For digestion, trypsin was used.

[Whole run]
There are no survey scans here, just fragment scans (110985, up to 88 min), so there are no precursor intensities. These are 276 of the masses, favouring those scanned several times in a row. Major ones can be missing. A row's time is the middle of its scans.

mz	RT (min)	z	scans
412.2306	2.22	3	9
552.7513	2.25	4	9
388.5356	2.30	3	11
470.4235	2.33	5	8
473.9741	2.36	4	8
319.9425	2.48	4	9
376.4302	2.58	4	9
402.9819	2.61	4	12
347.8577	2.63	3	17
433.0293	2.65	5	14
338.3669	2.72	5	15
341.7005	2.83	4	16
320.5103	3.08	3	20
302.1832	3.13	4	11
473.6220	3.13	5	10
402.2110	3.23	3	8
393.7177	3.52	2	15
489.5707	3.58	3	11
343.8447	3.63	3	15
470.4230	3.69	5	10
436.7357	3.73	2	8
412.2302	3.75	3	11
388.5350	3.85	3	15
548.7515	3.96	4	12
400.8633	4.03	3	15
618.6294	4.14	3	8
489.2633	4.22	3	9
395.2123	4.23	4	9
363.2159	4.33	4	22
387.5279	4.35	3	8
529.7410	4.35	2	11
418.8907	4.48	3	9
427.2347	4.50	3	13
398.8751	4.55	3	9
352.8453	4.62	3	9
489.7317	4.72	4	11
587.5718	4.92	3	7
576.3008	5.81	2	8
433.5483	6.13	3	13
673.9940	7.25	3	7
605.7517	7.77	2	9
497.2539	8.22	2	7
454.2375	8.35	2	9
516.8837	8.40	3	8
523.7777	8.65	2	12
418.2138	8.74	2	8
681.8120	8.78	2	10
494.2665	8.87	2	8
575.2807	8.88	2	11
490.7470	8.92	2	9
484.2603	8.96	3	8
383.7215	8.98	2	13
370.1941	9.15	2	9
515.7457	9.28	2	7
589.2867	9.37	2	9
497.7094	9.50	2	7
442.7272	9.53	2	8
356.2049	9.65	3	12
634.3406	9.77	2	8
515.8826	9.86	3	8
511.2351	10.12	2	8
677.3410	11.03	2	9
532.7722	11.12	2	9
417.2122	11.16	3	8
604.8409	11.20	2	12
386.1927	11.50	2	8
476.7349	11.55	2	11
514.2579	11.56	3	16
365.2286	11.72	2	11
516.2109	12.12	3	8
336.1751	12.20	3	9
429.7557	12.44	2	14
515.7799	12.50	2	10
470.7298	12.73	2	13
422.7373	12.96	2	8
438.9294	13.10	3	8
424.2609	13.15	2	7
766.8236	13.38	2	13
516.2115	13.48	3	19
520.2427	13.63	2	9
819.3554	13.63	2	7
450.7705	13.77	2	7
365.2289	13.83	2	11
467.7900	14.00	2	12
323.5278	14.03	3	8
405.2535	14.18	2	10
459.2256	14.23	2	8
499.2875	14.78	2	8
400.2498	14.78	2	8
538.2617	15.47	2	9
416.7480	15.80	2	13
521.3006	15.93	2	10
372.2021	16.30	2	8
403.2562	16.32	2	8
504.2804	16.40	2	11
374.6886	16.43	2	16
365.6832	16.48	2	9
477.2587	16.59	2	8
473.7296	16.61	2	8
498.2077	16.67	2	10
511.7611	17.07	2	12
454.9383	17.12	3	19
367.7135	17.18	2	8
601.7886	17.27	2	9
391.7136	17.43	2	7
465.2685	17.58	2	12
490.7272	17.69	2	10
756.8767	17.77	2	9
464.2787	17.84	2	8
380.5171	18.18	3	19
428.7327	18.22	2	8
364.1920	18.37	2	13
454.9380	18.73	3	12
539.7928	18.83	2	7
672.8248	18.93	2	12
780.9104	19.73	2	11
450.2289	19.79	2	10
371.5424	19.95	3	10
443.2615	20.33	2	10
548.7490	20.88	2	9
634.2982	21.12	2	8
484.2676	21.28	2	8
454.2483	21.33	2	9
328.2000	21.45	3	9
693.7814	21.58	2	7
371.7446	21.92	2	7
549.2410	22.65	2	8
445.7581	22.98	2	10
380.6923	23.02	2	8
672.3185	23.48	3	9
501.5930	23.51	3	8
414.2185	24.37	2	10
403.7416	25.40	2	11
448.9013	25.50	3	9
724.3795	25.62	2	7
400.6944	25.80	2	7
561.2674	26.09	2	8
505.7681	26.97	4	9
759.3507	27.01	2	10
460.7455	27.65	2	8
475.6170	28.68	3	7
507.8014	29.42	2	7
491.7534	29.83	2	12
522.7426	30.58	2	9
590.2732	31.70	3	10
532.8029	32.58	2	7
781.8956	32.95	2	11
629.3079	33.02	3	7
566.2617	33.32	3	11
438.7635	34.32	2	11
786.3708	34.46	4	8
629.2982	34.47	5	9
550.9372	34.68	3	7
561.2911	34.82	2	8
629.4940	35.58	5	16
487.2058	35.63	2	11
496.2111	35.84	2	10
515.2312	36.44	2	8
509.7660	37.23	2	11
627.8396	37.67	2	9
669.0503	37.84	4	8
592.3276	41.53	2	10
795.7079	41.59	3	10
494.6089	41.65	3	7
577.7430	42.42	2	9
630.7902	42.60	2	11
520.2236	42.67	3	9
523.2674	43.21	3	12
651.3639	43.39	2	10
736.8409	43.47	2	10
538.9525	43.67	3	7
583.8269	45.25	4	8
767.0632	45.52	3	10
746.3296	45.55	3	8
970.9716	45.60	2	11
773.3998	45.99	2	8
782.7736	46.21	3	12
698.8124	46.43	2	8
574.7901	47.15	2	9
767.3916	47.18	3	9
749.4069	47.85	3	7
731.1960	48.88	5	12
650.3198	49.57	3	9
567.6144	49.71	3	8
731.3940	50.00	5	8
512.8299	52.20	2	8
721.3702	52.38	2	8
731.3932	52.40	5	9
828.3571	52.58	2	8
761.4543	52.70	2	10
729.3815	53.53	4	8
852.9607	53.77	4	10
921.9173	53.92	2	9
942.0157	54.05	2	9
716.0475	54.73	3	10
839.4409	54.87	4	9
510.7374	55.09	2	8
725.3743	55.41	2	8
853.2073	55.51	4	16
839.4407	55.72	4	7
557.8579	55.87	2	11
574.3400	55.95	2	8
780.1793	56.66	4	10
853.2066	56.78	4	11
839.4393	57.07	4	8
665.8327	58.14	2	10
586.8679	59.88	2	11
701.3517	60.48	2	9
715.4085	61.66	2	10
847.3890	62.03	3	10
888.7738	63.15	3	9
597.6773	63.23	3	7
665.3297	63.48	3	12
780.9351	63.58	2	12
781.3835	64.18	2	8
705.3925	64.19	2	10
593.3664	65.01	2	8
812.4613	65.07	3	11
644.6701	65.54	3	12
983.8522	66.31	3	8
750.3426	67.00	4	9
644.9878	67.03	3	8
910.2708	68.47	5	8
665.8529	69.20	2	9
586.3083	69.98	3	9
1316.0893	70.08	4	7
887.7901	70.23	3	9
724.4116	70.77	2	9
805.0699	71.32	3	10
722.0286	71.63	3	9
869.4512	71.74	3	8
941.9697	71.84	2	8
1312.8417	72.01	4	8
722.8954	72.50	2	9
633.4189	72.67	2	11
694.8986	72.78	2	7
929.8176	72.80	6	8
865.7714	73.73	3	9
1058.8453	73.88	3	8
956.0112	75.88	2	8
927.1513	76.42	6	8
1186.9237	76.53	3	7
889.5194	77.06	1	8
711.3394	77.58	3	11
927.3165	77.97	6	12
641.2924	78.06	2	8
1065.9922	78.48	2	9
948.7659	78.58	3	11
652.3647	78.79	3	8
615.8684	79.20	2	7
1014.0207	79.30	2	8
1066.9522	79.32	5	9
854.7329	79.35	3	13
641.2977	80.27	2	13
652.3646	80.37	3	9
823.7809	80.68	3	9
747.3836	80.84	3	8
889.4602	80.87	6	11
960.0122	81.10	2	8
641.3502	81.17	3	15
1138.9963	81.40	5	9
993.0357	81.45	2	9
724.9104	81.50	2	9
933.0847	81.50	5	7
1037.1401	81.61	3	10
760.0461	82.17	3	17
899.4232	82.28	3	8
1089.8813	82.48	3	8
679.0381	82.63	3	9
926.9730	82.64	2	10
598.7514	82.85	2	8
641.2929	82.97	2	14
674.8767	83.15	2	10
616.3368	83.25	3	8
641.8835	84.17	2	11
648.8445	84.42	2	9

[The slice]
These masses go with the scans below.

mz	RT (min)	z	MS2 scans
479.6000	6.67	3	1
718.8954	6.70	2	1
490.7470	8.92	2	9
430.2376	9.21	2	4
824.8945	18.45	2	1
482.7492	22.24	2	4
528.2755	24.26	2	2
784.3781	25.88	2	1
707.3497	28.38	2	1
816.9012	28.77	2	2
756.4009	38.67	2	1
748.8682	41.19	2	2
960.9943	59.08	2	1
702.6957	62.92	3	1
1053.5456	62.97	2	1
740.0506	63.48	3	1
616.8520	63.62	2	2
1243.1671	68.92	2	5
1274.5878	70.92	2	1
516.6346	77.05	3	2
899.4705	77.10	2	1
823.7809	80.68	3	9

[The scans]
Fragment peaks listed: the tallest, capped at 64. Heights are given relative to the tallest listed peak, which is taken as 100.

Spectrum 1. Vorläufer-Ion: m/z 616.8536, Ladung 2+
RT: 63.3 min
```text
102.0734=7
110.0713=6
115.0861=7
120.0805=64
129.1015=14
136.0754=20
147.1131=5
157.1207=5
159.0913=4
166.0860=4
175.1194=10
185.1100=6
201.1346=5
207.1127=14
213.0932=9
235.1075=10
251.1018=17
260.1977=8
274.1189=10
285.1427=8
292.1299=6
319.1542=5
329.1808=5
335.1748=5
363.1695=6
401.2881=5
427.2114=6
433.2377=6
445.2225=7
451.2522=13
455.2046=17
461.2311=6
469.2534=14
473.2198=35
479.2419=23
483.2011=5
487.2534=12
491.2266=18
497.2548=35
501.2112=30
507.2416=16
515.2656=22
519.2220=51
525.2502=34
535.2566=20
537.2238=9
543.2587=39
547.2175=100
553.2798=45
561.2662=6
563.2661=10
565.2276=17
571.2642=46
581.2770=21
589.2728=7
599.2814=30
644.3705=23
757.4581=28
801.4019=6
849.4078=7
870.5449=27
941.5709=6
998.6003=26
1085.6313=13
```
Proposed peptide: FSGALIQDLLR (0.99)
Ions assigned: 175.1194 = y1, 401.2881 = y3, 644.3705 = y5, 757.4581 = y6, 870.5449 = y7, 941.5709 = y8, 998.6003 = y9, 1085.6313 = y10, 235.1075 = b2, 292.1299 = b3, 363.1695 = b4, 274.1189 = b3-H2O, 207.1127 = a2, 335.1748 = a4, 329.1808 = SGAL internal, 120.0805 = F immonium

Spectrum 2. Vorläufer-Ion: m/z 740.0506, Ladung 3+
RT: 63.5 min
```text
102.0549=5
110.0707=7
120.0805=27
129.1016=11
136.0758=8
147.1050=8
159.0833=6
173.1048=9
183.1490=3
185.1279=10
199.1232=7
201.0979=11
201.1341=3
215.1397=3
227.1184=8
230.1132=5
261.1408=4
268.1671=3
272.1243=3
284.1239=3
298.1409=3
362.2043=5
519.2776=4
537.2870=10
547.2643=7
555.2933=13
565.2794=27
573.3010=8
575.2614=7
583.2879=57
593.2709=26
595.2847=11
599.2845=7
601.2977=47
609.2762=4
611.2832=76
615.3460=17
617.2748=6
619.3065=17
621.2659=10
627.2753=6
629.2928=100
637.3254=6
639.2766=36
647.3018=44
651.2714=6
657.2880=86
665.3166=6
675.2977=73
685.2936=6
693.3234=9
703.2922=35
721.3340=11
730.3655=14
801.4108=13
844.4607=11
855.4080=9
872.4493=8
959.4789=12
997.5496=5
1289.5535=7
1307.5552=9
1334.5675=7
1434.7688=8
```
Proposed peptide: AEAQFLALLATESAADGPVNTK via the M+1 peak (0.90)
Ions assigned: 362.2043 = y3, 615.3460 = y6, 730.3655 = y7, 801.4108 = y8, 872.4493 = y9, 959.4789 = y10, 595.2847 = y12++, 272.1243 = b3, 844.4607 = b8, 129.1016 = y1-H2O, 102.0549 = E immonium, 120.0805 = F immonium

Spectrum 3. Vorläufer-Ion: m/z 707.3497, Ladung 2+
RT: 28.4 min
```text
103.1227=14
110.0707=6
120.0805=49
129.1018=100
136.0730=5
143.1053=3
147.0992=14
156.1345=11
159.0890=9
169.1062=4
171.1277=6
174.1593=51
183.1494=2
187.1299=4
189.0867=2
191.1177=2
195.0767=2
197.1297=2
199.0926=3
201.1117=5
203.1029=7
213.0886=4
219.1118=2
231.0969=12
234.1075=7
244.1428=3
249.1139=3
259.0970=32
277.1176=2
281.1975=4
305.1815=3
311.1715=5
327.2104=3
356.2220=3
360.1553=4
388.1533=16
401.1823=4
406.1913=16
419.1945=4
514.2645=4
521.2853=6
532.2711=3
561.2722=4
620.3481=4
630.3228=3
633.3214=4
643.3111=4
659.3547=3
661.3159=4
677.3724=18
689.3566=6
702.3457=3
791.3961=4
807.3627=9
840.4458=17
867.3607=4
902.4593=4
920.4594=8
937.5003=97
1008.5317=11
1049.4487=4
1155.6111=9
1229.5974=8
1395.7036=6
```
Proposed peptide: EEFAPYGTITSAK (0.99)
Ions assigned: 305.1815 = y3, 677.3724 = y7, 840.4458 = y8, 937.5003 = y9, 1008.5317 = y10, 1155.6111 = y11, 259.0970 = b2, 129.1018 = y1-H2O, 920.4594 = y9-NH3, 388.1533 = b3-H2O, 231.0969 = a2, 189.0867 = TS internal, 191.1177 = FA-CO internal, 219.1118 = FA internal, 277.1176 = EF internal, 419.1945 = PYGT internal, 633.3214 = PYGTIT internal, 120.0805 = F immonium, 136.0730 = Y immonium

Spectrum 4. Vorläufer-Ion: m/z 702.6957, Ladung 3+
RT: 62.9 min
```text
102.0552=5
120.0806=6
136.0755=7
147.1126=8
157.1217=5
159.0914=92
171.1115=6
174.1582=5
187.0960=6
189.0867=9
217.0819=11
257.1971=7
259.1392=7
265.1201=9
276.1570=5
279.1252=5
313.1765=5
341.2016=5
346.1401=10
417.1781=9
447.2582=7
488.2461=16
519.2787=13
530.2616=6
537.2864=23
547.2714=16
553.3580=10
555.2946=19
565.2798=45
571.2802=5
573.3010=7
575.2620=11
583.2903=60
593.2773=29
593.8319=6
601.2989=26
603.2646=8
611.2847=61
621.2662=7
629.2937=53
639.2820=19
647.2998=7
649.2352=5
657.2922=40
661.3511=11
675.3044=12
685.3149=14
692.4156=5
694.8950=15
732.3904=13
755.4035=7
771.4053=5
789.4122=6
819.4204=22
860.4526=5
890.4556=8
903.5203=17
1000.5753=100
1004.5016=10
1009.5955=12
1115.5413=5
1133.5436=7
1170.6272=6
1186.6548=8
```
Proposed peptide: EYAALQLALENASADVSNVK (0.99)
Ions assigned: 147.1126 = y1, 447.2582 = y4, 661.3511 = y6, 732.3904 = y7, 819.4204 = y8, 890.4556 = y9, 1004.5016 = y10, 1133.5436 = y11, 789.4122 = b7, 860.4526 = b8, 1115.5413 = y11-H2O, 346.1401 = b3-H2O, 417.1781 = b4-H2O, 530.2616 = b5-H2O, 771.4053 = b7-H2O, 102.0552 = a1, 265.1201 = a2, 136.0755 = Y immonium

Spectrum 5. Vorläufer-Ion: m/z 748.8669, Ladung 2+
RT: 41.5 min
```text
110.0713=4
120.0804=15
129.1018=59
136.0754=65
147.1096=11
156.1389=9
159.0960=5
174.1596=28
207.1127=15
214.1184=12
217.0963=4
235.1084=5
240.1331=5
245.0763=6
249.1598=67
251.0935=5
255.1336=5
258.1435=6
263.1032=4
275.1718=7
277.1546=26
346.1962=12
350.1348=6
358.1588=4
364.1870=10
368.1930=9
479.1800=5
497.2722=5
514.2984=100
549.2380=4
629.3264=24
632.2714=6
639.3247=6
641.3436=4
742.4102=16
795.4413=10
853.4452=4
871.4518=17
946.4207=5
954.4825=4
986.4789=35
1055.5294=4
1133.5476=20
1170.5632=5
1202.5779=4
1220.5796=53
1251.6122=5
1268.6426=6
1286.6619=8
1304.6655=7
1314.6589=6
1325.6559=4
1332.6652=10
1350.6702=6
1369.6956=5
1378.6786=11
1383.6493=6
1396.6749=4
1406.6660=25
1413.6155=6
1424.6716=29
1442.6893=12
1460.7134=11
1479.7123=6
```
Proposed peptide: IYSFDELDPAAQK (0.99)
Ions assigned: 275.1718 = y2, 514.2984 = y5, 629.3264 = y6, 742.4102 = y7, 871.4518 = y8, 986.4789 = y9, 1133.5476 = y10, 1220.5796 = y11, 1383.6493 = y12, 277.1546 = b2, 364.1870 = b3, 129.1018 = y1-H2O, 258.1435 = y2-NH3, 497.2722 = y5-NH3, 853.4452 = y8-H2O, 1202.5779 = y11-H2O, 249.1598 = a2, 207.1127 = SF-CO internal, 217.0963 = SF-H2O internal, 235.1084 = SF internal, 240.1331 = PAA internal, 245.0763 = DE internal, 263.1032 = FD internal, 350.1348 = SFD internal, 358.1588 = DEL internal, 368.1930 = PAAQ internal, 479.1800 = SFDE internal, 120.0804 = F immonium, 136.0754 = Y immonium

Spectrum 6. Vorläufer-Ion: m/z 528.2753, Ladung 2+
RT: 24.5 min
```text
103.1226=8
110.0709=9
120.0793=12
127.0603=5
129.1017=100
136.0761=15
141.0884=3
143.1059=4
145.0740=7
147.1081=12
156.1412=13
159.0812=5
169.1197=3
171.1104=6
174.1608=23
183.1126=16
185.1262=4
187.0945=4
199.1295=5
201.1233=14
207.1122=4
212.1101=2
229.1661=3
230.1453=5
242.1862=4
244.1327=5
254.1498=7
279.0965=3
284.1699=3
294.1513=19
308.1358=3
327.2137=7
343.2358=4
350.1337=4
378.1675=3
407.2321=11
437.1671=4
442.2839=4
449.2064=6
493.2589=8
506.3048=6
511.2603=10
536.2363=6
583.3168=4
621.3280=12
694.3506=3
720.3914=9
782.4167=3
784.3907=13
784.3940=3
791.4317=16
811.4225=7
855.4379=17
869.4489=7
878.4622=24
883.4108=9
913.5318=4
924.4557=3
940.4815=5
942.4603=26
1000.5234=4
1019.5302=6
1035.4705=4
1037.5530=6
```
Proposed peptide: ISAYDVIM(+15.99)K (0.99)
Ions assigned: 294.1513 = y2, 407.2321 = y3, 506.3048 = y4, 621.3280 = y5, 784.3907 = y6, 942.4603 = y8, 201.1233 = b2, 129.1017 = y1-H2O, 343.2358 = y3-CH4SO, 720.3914 = y6-CH4SO, 791.4317 = y7-CH4SO, 878.4622 = y8-CH4SO, 924.4557 = y8-H2O, 183.1126 = b2-H2O, 254.1498 = b3-H2O, 350.1337 = AYD internal, 378.1675 = YDV internal, 437.1671 = SAYD internal, 449.2064 = AYDV internal, 136.0761 = Y immonium

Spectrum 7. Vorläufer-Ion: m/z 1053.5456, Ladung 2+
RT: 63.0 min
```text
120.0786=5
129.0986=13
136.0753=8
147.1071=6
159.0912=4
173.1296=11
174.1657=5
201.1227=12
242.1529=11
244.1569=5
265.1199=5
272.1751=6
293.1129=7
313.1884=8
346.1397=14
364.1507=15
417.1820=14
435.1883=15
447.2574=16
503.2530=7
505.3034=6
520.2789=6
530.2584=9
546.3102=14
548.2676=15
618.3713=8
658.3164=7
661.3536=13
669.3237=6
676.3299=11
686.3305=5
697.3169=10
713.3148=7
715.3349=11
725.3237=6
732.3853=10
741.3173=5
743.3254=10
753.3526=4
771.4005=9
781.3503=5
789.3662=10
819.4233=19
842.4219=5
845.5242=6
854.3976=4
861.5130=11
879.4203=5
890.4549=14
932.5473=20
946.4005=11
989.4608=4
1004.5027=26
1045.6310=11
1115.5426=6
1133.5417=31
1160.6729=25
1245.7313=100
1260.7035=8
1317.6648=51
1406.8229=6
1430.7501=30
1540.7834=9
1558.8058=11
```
Same neutral mass as scan 4, in a different charge state and at about the same time. Recurring here: scan 4's y4, y6, y7, y8, y9, y10 and y11.
Proposed peptide: EYAALQLALENASADVSNVK (0.90)
Ions assigned: 447.2574 = y4, 661.3536 = y6, 732.3853 = y7, 819.4233 = y8, 890.4549 = y9, 1004.5027 = y10, 1133.5417 = y11, 1317.6648 = y13, 1430.7501 = y14, 1558.8058 = y15, 293.1129 = b2, 364.1507 = b3, 435.1883 = b4, 548.2676 = b5, 676.3299 = b6, 1115.5426 = y11-H2O, 1540.7834 = y15-H2O, 346.1397 = b3-H2O, 417.1820 = b4-H2O, 530.2584 = b5-H2O, 658.3164 = b6-H2O, 771.4005 = b7-H2O, 265.1199 = a2, 520.2789 = a5, 313.1884 = ALQ internal, 136.0753 = Y immonium

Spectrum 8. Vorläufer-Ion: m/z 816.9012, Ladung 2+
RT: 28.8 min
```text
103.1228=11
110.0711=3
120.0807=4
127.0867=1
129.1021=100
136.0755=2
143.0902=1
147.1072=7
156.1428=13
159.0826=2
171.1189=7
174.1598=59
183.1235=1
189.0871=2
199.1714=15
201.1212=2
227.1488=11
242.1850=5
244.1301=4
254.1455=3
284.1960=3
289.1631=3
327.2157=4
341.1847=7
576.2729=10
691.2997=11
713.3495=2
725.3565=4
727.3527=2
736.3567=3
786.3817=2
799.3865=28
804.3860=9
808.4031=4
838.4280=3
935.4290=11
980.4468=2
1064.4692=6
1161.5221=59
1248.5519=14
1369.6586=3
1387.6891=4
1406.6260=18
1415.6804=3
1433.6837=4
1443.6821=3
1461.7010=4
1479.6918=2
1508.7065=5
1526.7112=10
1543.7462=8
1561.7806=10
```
Proposed peptide: ILGTSPEMIDSAENR (0.99)
Ions assigned: 289.1631 = y2, 576.2729 = y5, 691.2997 = y6, 804.3860 = y7, 935.4290 = y8, 1064.4692 = y9, 1161.5221 = y10, 1248.5519 = y11, 1406.6260 = y13, 284.1960 = b3, 786.3817 = y7-H2O

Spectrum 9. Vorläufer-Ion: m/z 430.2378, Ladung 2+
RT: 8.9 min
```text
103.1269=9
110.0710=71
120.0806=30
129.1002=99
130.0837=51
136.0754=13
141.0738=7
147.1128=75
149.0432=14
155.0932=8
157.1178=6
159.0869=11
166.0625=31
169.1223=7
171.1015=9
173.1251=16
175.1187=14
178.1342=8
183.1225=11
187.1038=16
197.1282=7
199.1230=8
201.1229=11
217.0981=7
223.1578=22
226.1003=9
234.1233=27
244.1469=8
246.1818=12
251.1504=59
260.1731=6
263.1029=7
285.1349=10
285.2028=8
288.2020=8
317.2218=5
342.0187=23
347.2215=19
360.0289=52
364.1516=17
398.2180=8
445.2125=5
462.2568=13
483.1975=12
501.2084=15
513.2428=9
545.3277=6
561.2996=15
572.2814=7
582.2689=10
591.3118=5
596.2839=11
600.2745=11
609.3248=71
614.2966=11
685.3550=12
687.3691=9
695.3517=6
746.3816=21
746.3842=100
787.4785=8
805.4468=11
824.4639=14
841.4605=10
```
Proposed peptide: LHFDTVK (0.99)
Ions assigned: 147.1128 = y1, 246.1818 = y2, 462.2568 = y4, 609.3248 = y5, 746.3842 = y6, 251.1504 = b2, 398.2180 = b3, 513.2428 = b4, 614.2966 = b5, 591.3118 = y5-H2O, 596.2839 = b5-H2O, 695.3517 = b6-H2O, 223.1578 = a2, 201.1229 = TV internal, 263.1029 = FD internal, 285.1349 = HF internal, 364.1516 = FDT internal, 501.2084 = HFDT internal, 110.0710 = H immonium, 120.0806 = F immonium

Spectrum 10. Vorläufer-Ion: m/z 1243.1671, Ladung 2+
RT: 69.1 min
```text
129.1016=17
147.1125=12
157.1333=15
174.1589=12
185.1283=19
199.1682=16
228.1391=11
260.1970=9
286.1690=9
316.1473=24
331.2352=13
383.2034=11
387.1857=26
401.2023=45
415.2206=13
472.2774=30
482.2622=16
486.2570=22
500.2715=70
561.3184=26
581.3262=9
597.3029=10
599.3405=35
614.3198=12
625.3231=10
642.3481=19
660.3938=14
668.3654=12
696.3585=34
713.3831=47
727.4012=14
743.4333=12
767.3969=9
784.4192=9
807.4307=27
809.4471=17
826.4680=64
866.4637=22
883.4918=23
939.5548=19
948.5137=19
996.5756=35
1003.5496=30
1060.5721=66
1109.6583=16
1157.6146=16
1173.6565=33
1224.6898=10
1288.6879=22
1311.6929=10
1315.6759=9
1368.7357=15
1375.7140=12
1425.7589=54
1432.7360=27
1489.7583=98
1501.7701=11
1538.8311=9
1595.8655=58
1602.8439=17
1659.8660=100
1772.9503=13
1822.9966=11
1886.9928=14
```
Proposed peptide: AITDVVNIGIGGSDLGPVM(+15.99)VTEALK (0.99)
Ions assigned: 147.1125 = y1, 260.1970 = y2, 331.2352 = y3, 660.3938 = y6, 807.4307 = y7, 1003.5496 = y9, 1060.5721 = y10, 1173.6565 = y11, 1288.6879 = y12, 1375.7140 = y13, 1432.7360 = y14, 1489.7583 = y15, 1602.8439 = y16, 1659.8660 = y17, 1772.9503 = y18, 1886.9928 = y19, 185.1283 = b2, 401.2023 = b4, 500.2715 = b5, 599.3405 = b6, 713.3831 = b7, 826.4680 = b8, 883.4918 = b9, 996.5756 = b10, 1425.7589 = b15, 129.1016 = y1-H2O, 743.4333 = y7-CH4SO, 939.5548 = y9-CH4SO, 1109.6583 = y11-CH4SO, 1224.6898 = y12-CH4SO, 1368.7357 = y14-CH4SO, 1595.8655 = y17-CH4SO, 1822.9966 = y19-CH4SO, 482.2622 = b5-H2O, 581.3262 = b6-H2O, 696.3585 = b7-NH3, 809.4471 = b8-NH3, 866.4637 = b9-NH3, 157.1333 = a2, 472.2774 = a5, 415.2206 = TDVV internal

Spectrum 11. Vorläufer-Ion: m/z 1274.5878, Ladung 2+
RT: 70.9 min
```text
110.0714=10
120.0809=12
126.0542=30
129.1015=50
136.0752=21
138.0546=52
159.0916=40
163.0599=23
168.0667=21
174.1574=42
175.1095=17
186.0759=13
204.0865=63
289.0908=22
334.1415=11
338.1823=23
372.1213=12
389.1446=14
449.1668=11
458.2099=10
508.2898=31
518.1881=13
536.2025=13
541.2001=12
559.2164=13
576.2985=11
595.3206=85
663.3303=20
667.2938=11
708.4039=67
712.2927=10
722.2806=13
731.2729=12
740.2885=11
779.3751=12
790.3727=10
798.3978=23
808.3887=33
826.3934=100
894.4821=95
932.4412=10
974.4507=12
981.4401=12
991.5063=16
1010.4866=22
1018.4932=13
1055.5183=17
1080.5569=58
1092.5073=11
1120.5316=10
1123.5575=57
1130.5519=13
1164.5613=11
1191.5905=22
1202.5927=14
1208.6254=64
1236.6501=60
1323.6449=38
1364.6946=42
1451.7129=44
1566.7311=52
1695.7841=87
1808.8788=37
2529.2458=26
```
Proposed peptide: WSDSTYIEDQDQWWLSGIYR (0.90)
Ions assigned: 338.1823 = y2, 508.2898 = y4, 595.3206 = y5, 708.4039 = y6, 894.4821 = y7, 1080.5569 = y8, 1208.6254 = y9, 1323.6449 = y10, 1451.7129 = y11, 1566.7311 = y12, 1695.7841 = y13, 1808.8788 = y14, 389.1446 = b3, 740.2885 = b6, 1191.5905 = y9-NH3, 559.2164 = b5-H2O, 722.2806 = b6-H2O, 712.2927 = a6, 136.0752 = Y immonium, 159.0916 = W immonium

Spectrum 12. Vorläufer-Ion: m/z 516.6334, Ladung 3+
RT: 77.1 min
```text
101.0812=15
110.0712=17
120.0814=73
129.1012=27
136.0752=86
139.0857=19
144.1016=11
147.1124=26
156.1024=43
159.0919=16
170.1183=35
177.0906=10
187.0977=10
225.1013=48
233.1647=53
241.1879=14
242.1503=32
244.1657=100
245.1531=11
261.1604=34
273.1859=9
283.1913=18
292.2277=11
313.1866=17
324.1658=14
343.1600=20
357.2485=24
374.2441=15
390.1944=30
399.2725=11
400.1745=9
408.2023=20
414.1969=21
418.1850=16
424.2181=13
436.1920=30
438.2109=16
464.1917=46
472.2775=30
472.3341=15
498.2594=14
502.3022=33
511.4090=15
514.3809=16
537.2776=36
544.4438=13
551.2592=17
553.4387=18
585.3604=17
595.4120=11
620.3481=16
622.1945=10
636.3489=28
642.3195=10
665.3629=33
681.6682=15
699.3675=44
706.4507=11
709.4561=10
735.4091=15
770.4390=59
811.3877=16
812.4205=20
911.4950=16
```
Proposed peptide: FILQYLANIDLPK (0.99)
Ions assigned: 147.1124 = y1, 244.1657 = y2, 357.2485 = y3, 472.2775 = y4, 585.3604 = y5, 770.4390 = y7, 261.1604 = b2, 374.2441 = b3, 502.3022 = b4, 665.3629 = b5, 129.1012 = y1-H2O, 233.1647 = a2, 343.1600 = NID internal, 414.1969 = ANID internal, 120.0814 = F immonium, 136.0752 = Y immonium
Another precursor seems to contribute: SHVNVVVIGHVDSGK, 3+, precursor 516.28. Ions: 324.1658 = b3, 438.2109 = b4, 537.2776 = b5, 636.3489 = b6, 642.3195 = y6, 735.4091 = b7, 812.4205 = y8, 911.4950 = y9

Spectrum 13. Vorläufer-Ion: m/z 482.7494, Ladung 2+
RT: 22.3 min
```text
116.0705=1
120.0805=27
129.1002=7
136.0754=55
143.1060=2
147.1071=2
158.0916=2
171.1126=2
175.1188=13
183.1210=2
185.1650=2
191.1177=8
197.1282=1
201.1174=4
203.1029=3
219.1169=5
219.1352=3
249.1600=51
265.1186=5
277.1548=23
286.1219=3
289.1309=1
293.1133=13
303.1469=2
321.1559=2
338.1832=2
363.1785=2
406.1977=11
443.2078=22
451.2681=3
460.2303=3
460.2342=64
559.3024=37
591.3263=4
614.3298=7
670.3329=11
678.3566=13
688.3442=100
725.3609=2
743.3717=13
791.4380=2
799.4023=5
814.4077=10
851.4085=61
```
Proposed peptide: IYEVPGMR (0.99)
Ions assigned: 175.1188 = y1, 363.1785 = y3, 460.2342 = y4, 559.3024 = y5, 688.3442 = y6, 851.4085 = y7, 277.1548 = b2, 406.1977 = b3, 158.0916 = y1-NH3, 289.1309 = y2-NH3, 443.2078 = y4-NH3, 670.3329 = y6-H2O, 249.1600 = a2, 197.1282 = VP internal, 265.1186 = YE-CO internal, 286.1219 = PGM internal, 293.1133 = YE internal, 136.0754 = Y immonium

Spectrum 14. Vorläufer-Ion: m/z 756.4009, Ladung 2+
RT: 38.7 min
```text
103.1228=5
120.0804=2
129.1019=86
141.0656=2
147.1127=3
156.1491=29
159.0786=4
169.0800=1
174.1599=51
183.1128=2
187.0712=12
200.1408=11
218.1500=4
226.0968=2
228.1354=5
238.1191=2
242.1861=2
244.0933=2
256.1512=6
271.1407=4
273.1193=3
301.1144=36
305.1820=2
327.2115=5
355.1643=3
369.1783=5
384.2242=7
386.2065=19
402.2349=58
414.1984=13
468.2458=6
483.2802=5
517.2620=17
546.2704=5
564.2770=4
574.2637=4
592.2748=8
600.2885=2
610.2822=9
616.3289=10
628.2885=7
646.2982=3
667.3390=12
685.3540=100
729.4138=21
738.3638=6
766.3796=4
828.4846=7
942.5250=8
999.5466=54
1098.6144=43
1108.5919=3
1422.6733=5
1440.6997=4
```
Proposed peptide: GENIVGNVLVDPSAK (0.90)
Ions assigned: 147.1127 = y1, 218.1500 = y2, 305.1820 = y3, 402.2349 = y4, 517.2620 = y5, 616.3289 = y6, 729.4138 = y7, 828.4846 = y8, 942.5250 = y9, 999.5466 = y10, 1098.6144 = y11, 187.0712 = b2, 301.1144 = b3, 414.1984 = b4, 129.1019 = y1-H2O, 200.1408 = y2-H2O, 384.2242 = y4-H2O, 766.3796 = b8-NH3, 159.0786 = a2, 273.1193 = a3, 386.2065 = a4, 228.1354 = NI internal, 244.0933 = EN internal, 271.1407 = VGN internal

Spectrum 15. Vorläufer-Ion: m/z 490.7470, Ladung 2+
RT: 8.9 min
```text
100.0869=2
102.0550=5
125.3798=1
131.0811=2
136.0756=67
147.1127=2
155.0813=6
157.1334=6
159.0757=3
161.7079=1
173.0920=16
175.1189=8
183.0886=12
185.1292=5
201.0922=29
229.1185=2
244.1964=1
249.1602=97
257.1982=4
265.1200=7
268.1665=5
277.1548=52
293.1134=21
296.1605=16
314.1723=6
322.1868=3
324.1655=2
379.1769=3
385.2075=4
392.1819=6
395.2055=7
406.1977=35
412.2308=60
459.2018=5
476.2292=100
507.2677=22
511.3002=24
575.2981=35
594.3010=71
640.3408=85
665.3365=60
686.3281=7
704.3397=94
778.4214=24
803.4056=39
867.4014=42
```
Relative to scan 13, the neutral mass is about 16.00 Da heavier. Shared peaks include that scan's b2, b3 and y1. Shifted by that mass: that scan's y3 to 379.1769, y4 to 476.2292, y5 to 575.2981, y6 to 704.3397, y7 to 867.4014.
Proposed peptide: IYEVPGM(+15.99)R (0.99)
Ions assigned: 175.1189 = y1, 379.1769 = y3, 476.2292 = y4, 575.2981 = y5, 704.3397 = y6, 867.4014 = y7, 277.1548 = b2, 406.1977 = b3, 412.2308 = y4-CH4SO, 459.2018 = y4-NH3, 511.3002 = y5-CH4SO, 640.3408 = y6-CH4SO, 686.3281 = y6-H2O, 803.4056 = y7-CH4SO, 249.1602 = a2, 155.0813 = PG internal, 229.1185 = EV internal, 265.1200 = YE-CO internal, 293.1134 = YE internal, 392.1819 = YEV internal, 102.0550 = E immonium, 136.0756 = Y immonium
Another precursor seems to contribute: EALASGQFR, 2+, precursor 489.75. Ions: 314.1723 = b3, 322.1868 = y2, 385.2075 = b4, 507.2677 = y4, 594.3010 = y5, 665.3365 = y6, 778.4214 = y7

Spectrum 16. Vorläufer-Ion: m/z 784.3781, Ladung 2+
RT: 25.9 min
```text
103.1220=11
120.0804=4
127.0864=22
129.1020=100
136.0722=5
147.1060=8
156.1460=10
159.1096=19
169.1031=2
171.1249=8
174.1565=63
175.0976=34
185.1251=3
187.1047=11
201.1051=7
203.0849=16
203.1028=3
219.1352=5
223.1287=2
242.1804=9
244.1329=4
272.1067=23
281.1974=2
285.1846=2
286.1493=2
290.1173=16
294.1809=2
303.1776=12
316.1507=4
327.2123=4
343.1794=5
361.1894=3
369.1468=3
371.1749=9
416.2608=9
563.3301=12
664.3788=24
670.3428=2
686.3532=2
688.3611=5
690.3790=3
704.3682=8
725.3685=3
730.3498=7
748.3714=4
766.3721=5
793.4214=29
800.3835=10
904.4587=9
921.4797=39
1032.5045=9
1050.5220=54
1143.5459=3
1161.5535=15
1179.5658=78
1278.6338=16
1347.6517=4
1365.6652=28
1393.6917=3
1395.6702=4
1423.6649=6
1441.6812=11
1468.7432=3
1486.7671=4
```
Proposed peptide: AMSVEEQETFIQR (0.99)
Ions assigned: 303.1776 = y2, 416.2608 = y3, 563.3301 = y4, 664.3788 = y5, 793.4214 = y6, 921.4797 = y7, 1050.5220 = y8, 1179.5658 = y9, 1278.6338 = y10, 1365.6652 = y11, 203.0849 = b2, 290.1173 = b3, 286.1493 = y2-NH3, 904.4587 = y7-NH3, 1032.5045 = y8-H2O, 1161.5535 = y9-H2O, 1347.6517 = y11-H2O, 272.1067 = b3-H2O, 371.1749 = b4-H2O, 316.1507 = SVE internal, 120.0804 = F immonium

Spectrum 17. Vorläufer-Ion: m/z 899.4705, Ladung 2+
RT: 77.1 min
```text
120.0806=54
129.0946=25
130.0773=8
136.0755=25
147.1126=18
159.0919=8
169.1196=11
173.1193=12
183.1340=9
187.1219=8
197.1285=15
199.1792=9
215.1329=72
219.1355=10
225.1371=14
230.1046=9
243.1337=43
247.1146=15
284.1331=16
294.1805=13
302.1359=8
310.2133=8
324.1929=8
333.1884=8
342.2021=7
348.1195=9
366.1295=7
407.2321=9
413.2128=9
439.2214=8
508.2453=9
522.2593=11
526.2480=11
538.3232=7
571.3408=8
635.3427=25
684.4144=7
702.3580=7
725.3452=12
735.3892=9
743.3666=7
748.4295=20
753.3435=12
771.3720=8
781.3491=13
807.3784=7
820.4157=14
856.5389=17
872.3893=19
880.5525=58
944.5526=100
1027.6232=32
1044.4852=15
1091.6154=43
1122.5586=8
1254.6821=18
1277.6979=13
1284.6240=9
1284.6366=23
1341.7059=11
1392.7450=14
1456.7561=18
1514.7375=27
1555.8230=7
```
Proposed peptide: EIVDSYFPVILDM(+15.99)IK (0.99)
Ions assigned: 147.1126 = y1, 407.2321 = y3, 522.2593 = y4, 635.3427 = y5, 748.4295 = y6, 944.5526 = y8, 1091.6154 = y9, 1254.6821 = y10, 1341.7059 = y11, 243.1337 = b2, 342.2021 = b3, 571.3408 = y5-CH4SO, 880.5525 = y8-CH4SO, 1027.6232 = y9-CH4SO, 1392.7450 = y12-CH4SO, 324.1929 = b3-H2O, 439.2214 = b4-H2O, 526.2480 = b5-H2O, 302.1359 = VDS internal, 310.2133 = PVI internal, 348.1195 = DSY-H2O internal, 366.1295 = DSY internal, 538.3232 = PVILD internal, 120.0806 = F immonium, 136.0755 = Y immonium

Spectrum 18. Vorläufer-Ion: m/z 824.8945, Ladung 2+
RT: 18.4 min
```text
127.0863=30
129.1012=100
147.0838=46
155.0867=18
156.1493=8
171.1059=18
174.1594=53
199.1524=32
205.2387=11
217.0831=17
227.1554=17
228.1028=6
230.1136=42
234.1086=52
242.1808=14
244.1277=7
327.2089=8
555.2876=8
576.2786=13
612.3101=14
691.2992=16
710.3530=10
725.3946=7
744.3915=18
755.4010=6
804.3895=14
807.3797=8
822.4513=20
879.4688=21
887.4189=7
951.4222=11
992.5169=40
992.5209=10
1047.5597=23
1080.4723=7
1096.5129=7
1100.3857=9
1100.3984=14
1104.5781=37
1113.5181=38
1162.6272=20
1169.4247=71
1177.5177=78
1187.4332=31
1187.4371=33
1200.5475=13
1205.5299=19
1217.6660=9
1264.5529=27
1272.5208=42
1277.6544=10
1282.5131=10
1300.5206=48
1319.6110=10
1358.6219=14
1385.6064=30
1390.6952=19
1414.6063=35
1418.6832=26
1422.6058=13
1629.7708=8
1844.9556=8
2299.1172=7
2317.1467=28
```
Relative to scan 8, the neutral mass is about 15.99 Da heavier. The peaks in common include that scan's y5, y6 and y7. Moved by the same mass: that scan's y8 to 951.4222, y9 to 1080.4723, y10 to 1177.5177, y11 to 1264.5529, y13 to 1422.6058.
Proposed peptide: ILGTSPEM(+15.99)IDSAENR (0.90)
Ions assigned: 576.2786 = y5, 691.2992 = y6, 804.3895 = y7, 951.4222 = y8, 1080.4723 = y9, 1177.5177 = y10, 1264.5529 = y11, 1422.6058 = y13, 887.4189 = y8-CH4SO, 1113.5181 = y10-CH4SO, 1200.5475 = y11-CH4SO, 1358.6219 = y13-CH4SO

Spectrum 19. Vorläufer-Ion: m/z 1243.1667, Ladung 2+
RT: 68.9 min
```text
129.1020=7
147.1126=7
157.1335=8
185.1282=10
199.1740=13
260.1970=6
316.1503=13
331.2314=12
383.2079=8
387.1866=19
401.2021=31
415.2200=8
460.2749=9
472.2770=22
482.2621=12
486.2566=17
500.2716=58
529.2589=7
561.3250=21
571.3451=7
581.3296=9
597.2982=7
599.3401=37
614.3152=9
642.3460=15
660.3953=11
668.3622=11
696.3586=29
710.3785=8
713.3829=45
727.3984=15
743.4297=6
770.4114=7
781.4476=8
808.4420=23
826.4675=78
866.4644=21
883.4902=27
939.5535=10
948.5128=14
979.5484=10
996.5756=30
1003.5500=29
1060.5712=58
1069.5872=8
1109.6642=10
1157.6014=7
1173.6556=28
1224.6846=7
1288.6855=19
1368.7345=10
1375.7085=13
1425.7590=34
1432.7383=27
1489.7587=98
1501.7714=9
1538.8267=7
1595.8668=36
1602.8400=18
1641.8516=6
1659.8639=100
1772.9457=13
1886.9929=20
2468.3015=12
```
The same precursor as scan 10 and at about the same time. The peaks in common include that scan's y12, y13, y14, y15, y16, y17, y18 and y19.
Proposed peptide: AITDVVNIGIGGSDLGPVM(+15.99)VTEALK (0.99)
Ions assigned: 147.1126 = y1, 260.1970 = y2, 331.2314 = y3, 460.2749 = y4, 561.3250 = y5, 660.3953 = y6, 1003.5500 = y9, 1060.5712 = y10, 1173.6556 = y11, 1288.6855 = y12, 1375.7085 = y13, 1432.7383 = y14, 1489.7587 = y15, 1602.8400 = y16, 1659.8639 = y17, 1772.9457 = y18, 1886.9929 = y19, 185.1282 = b2, 401.2021 = b4, 500.2716 = b5, 599.3401 = b6, 713.3829 = b7, 826.4675 = b8, 883.4902 = b9, 996.5756 = b10, 1425.7590 = b15, 129.1020 = y1-H2O, 743.4297 = y7-CH4SO, 939.5535 = y9-CH4SO, 1109.6642 = y11-CH4SO, 1224.6846 = y12-CH4SO, 1368.7345 = y14-CH4SO, 1595.8668 = y17-CH4SO, 1641.8516 = y17-H2O, 482.2621 = b5-H2O, 581.3296 = b6-H2O, 696.3586 = b7-NH3, 866.4644 = b9-NH3, 979.5484 = b10-NH3, 157.1335 = a2, 472.2770 = a5, 571.3451 = a6, 316.1503 = TDV internal, 415.2200 = TDVV internal

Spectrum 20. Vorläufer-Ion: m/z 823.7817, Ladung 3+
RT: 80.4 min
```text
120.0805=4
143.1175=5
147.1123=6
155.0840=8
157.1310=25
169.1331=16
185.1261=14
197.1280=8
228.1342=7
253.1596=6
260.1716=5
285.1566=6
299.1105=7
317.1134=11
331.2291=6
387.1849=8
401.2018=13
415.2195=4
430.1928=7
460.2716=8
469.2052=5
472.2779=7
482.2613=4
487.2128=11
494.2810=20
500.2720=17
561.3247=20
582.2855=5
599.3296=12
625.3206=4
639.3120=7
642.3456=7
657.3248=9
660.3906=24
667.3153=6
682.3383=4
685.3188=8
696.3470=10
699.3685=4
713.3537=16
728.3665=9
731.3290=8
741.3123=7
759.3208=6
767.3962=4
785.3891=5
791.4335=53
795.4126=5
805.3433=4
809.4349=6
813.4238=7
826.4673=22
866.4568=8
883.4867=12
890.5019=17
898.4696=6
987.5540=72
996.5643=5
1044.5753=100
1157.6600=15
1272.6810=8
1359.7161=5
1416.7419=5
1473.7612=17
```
Against scan 19, this peptide measures about 16.00 Da lighter. Shared peaks include scan 19's b8, b9, b10, y1, y3, y4, y5 and y6. Shifted by that mass: that scan's y9 to 987.5540, y10 to 1044.5753, y11 to 1157.6600, y12 to 1272.6810, y13 to 1359.7161.
Proposed peptide: AITDVVNIGIGGSDLGPVMVTEALK (0.99)
Ions assigned: 147.1123 = y1, 331.2291 = y3, 460.2716 = y4, 561.3247 = y5, 660.3906 = y6, 791.4335 = y7, 890.5019 = y8, 987.5540 = y9, 494.2810 = y9++, 1044.5753 = y10, 1157.6600 = y11, 1272.6810 = y12, 1359.7161 = y13, 1416.7419 = y14, 1473.7612 = y15, 185.1261 = b2, 401.2018 = b4, 500.2720 = b5, 826.4673 = b8, 883.4867 = b9, 996.5643 = b10, 813.4238 = y17-H2O++, 482.2613 = b5-H2O, 696.3470 = b7-NH3, 809.4349 = b8-NH3, 866.4568 = b9-NH3, 157.1310 = a2, 472.2779 = a5, 169.1331 = PV-CO internal, 197.1280 = PV internal, 228.1342 = NI internal, 285.1566 = NIG internal, 415.2195 = TDVV internal, 657.3248 = PVMVTE internal

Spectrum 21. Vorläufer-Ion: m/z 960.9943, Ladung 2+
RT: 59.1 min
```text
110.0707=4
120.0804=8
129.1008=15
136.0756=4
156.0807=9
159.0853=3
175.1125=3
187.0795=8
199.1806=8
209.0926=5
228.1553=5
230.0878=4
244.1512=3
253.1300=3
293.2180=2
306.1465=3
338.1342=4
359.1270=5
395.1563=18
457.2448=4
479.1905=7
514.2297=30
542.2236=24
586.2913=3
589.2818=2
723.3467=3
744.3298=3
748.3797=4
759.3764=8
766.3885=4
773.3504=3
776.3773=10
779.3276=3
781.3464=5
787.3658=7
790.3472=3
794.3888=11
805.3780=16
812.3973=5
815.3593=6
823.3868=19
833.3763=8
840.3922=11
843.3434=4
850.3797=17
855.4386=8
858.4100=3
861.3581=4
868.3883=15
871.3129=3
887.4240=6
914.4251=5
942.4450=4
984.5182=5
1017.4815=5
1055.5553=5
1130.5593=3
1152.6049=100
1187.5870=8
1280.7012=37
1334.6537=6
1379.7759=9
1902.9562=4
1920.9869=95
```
Proposed peptide: (-17.03)-QPEGFVKPAESSVIFFR (0.98)
Ions assigned: 984.5182 = y8, 1055.5553 = y9, 1152.6049 = y10, 1280.7012 = y11, 1379.7759 = y12, 209.0926 = b2, 338.1342 = b3, 395.1563 = b4, 542.2236 = b5, 514.2297 = a5, 1920.9869 = parent, 120.0804 = F immonium

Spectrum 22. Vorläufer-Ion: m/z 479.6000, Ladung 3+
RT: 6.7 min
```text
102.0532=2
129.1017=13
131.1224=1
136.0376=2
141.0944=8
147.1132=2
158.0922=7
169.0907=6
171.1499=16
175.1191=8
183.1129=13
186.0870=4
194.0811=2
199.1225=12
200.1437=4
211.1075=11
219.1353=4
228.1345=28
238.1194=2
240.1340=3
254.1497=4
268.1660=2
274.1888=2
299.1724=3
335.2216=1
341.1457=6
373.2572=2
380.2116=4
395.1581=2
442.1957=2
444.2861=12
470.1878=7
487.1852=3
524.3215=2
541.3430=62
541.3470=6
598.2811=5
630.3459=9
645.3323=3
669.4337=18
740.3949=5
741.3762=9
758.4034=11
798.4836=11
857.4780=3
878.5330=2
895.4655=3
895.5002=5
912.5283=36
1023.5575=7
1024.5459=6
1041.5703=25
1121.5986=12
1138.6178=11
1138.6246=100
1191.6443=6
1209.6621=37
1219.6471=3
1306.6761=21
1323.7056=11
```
Proposed peptide: LNAPENEKPAVVR (0.99)
Ions assigned: 175.1191 = y1, 274.1888 = y2, 373.2572 = y3, 541.3470 = y5, 335.2216 = y6++, 798.4836 = y7, 912.5283 = y8, 1041.5703 = y9, 1138.6246 = y10, 380.2116 = y10+++, 1209.6621 = y11, 1323.7056 = y12, 228.1345 = b2, 299.1724 = b3, 158.0922 = y1-NH3, 524.3215 = y5-NH3, 895.5002 = y8-NH3, 1023.5575 = y9-H2O, 1024.5459 = y9-NH3, 1121.5986 = y10-NH3, 1191.6443 = y11-H2O, 1306.6761 = y12-NH3, 211.1075 = b2-NH3, 186.0870 = NA internal, 268.1660 = PAV internal, 341.1457 = PEN internal, 470.1878 = PENE internal, 598.2811 = PENEK internal
Another precursor seems to contribute: VVQGEPSLK, 2+, precursor 478.77. Ions: 147.1132 = y1, 444.2861 = y4, 630.3459 = y6, 758.4034 = y7, 857.4780 = y8

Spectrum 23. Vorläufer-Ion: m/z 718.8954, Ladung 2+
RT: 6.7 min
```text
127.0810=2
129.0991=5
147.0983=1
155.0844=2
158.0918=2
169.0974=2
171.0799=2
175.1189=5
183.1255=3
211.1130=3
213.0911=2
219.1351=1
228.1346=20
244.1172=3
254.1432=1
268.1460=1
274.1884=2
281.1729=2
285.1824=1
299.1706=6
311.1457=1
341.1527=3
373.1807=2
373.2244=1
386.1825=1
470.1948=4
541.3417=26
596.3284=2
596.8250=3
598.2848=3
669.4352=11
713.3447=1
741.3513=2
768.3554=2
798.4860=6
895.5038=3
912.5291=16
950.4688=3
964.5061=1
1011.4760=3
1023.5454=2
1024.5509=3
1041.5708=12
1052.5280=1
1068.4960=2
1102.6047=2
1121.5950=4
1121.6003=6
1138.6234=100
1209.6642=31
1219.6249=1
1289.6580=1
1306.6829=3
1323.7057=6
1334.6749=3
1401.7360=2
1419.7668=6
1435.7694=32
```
The same neutral mass as scan 22, in a different charge state and at about the same time. Shared peaks include that scan's y2, y5, y7, y8, y9, y10, y11 and y12.
Proposed peptide: LNAPENEKPAVVR (0.99)
Ions assigned: 175.1189 = y1, 274.1884 = y2, 541.3417 = y5, 669.4352 = y6, 798.4860 = y7, 912.5291 = y8, 1041.5708 = y9, 1138.6234 = y10, 1209.6642 = y11, 1323.7057 = y12, 228.1346 = b2, 299.1706 = b3, 768.3554 = b7, 158.0918 = y1-NH3, 895.5038 = y8-NH3, 1024.5509 = y9-NH3, 1121.5950 = y10-NH3, 596.3284 = y11-H2O++, 596.8250 = y11-NH3++, 1306.6829 = y12-NH3, 169.0974 = AP internal, 598.2848 = PENEK internal

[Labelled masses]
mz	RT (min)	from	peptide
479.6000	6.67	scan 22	LNAPENEKPAVVR
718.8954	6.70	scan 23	LNAPENEKPAVVR
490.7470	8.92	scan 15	IYEVPGM(+15.99)R
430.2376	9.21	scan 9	LHFDTVK
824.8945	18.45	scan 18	ILGTSPEM(+15.99)IDSAENR
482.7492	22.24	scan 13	IYEVPGMR
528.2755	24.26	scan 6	ISAYDVIM(+15.99)K
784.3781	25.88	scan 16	AMSVEEQETFIQR
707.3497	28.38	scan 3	EEFAPYGTITSAK
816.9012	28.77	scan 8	ILGTSPEMIDSAENR
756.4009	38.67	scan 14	GENIVGNVLVDPSAK
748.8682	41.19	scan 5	IYSFDELDPAAQK
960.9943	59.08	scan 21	(-17.03)-QPEGFVKPAESSVIFFR
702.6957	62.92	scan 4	EYAALQLALENASADVSNVK
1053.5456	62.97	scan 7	EYAALQLALENASADVSNVK
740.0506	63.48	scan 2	AEAQFLALLATESAADGPVNTK via the M+1 peak
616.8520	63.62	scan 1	FSGALIQDLLR
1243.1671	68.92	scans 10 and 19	AITDVVNIGIGGSDLGPVM(+15.99)VTEALK
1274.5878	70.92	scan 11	WSDSTYIEDQDQWWLSGIYR
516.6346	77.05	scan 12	FILQYLANIDLPK
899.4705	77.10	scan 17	EIVDSYFPVILDM(+15.99)IK
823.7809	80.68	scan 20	AITDVVNIGIGGSDLGPVMVTEALK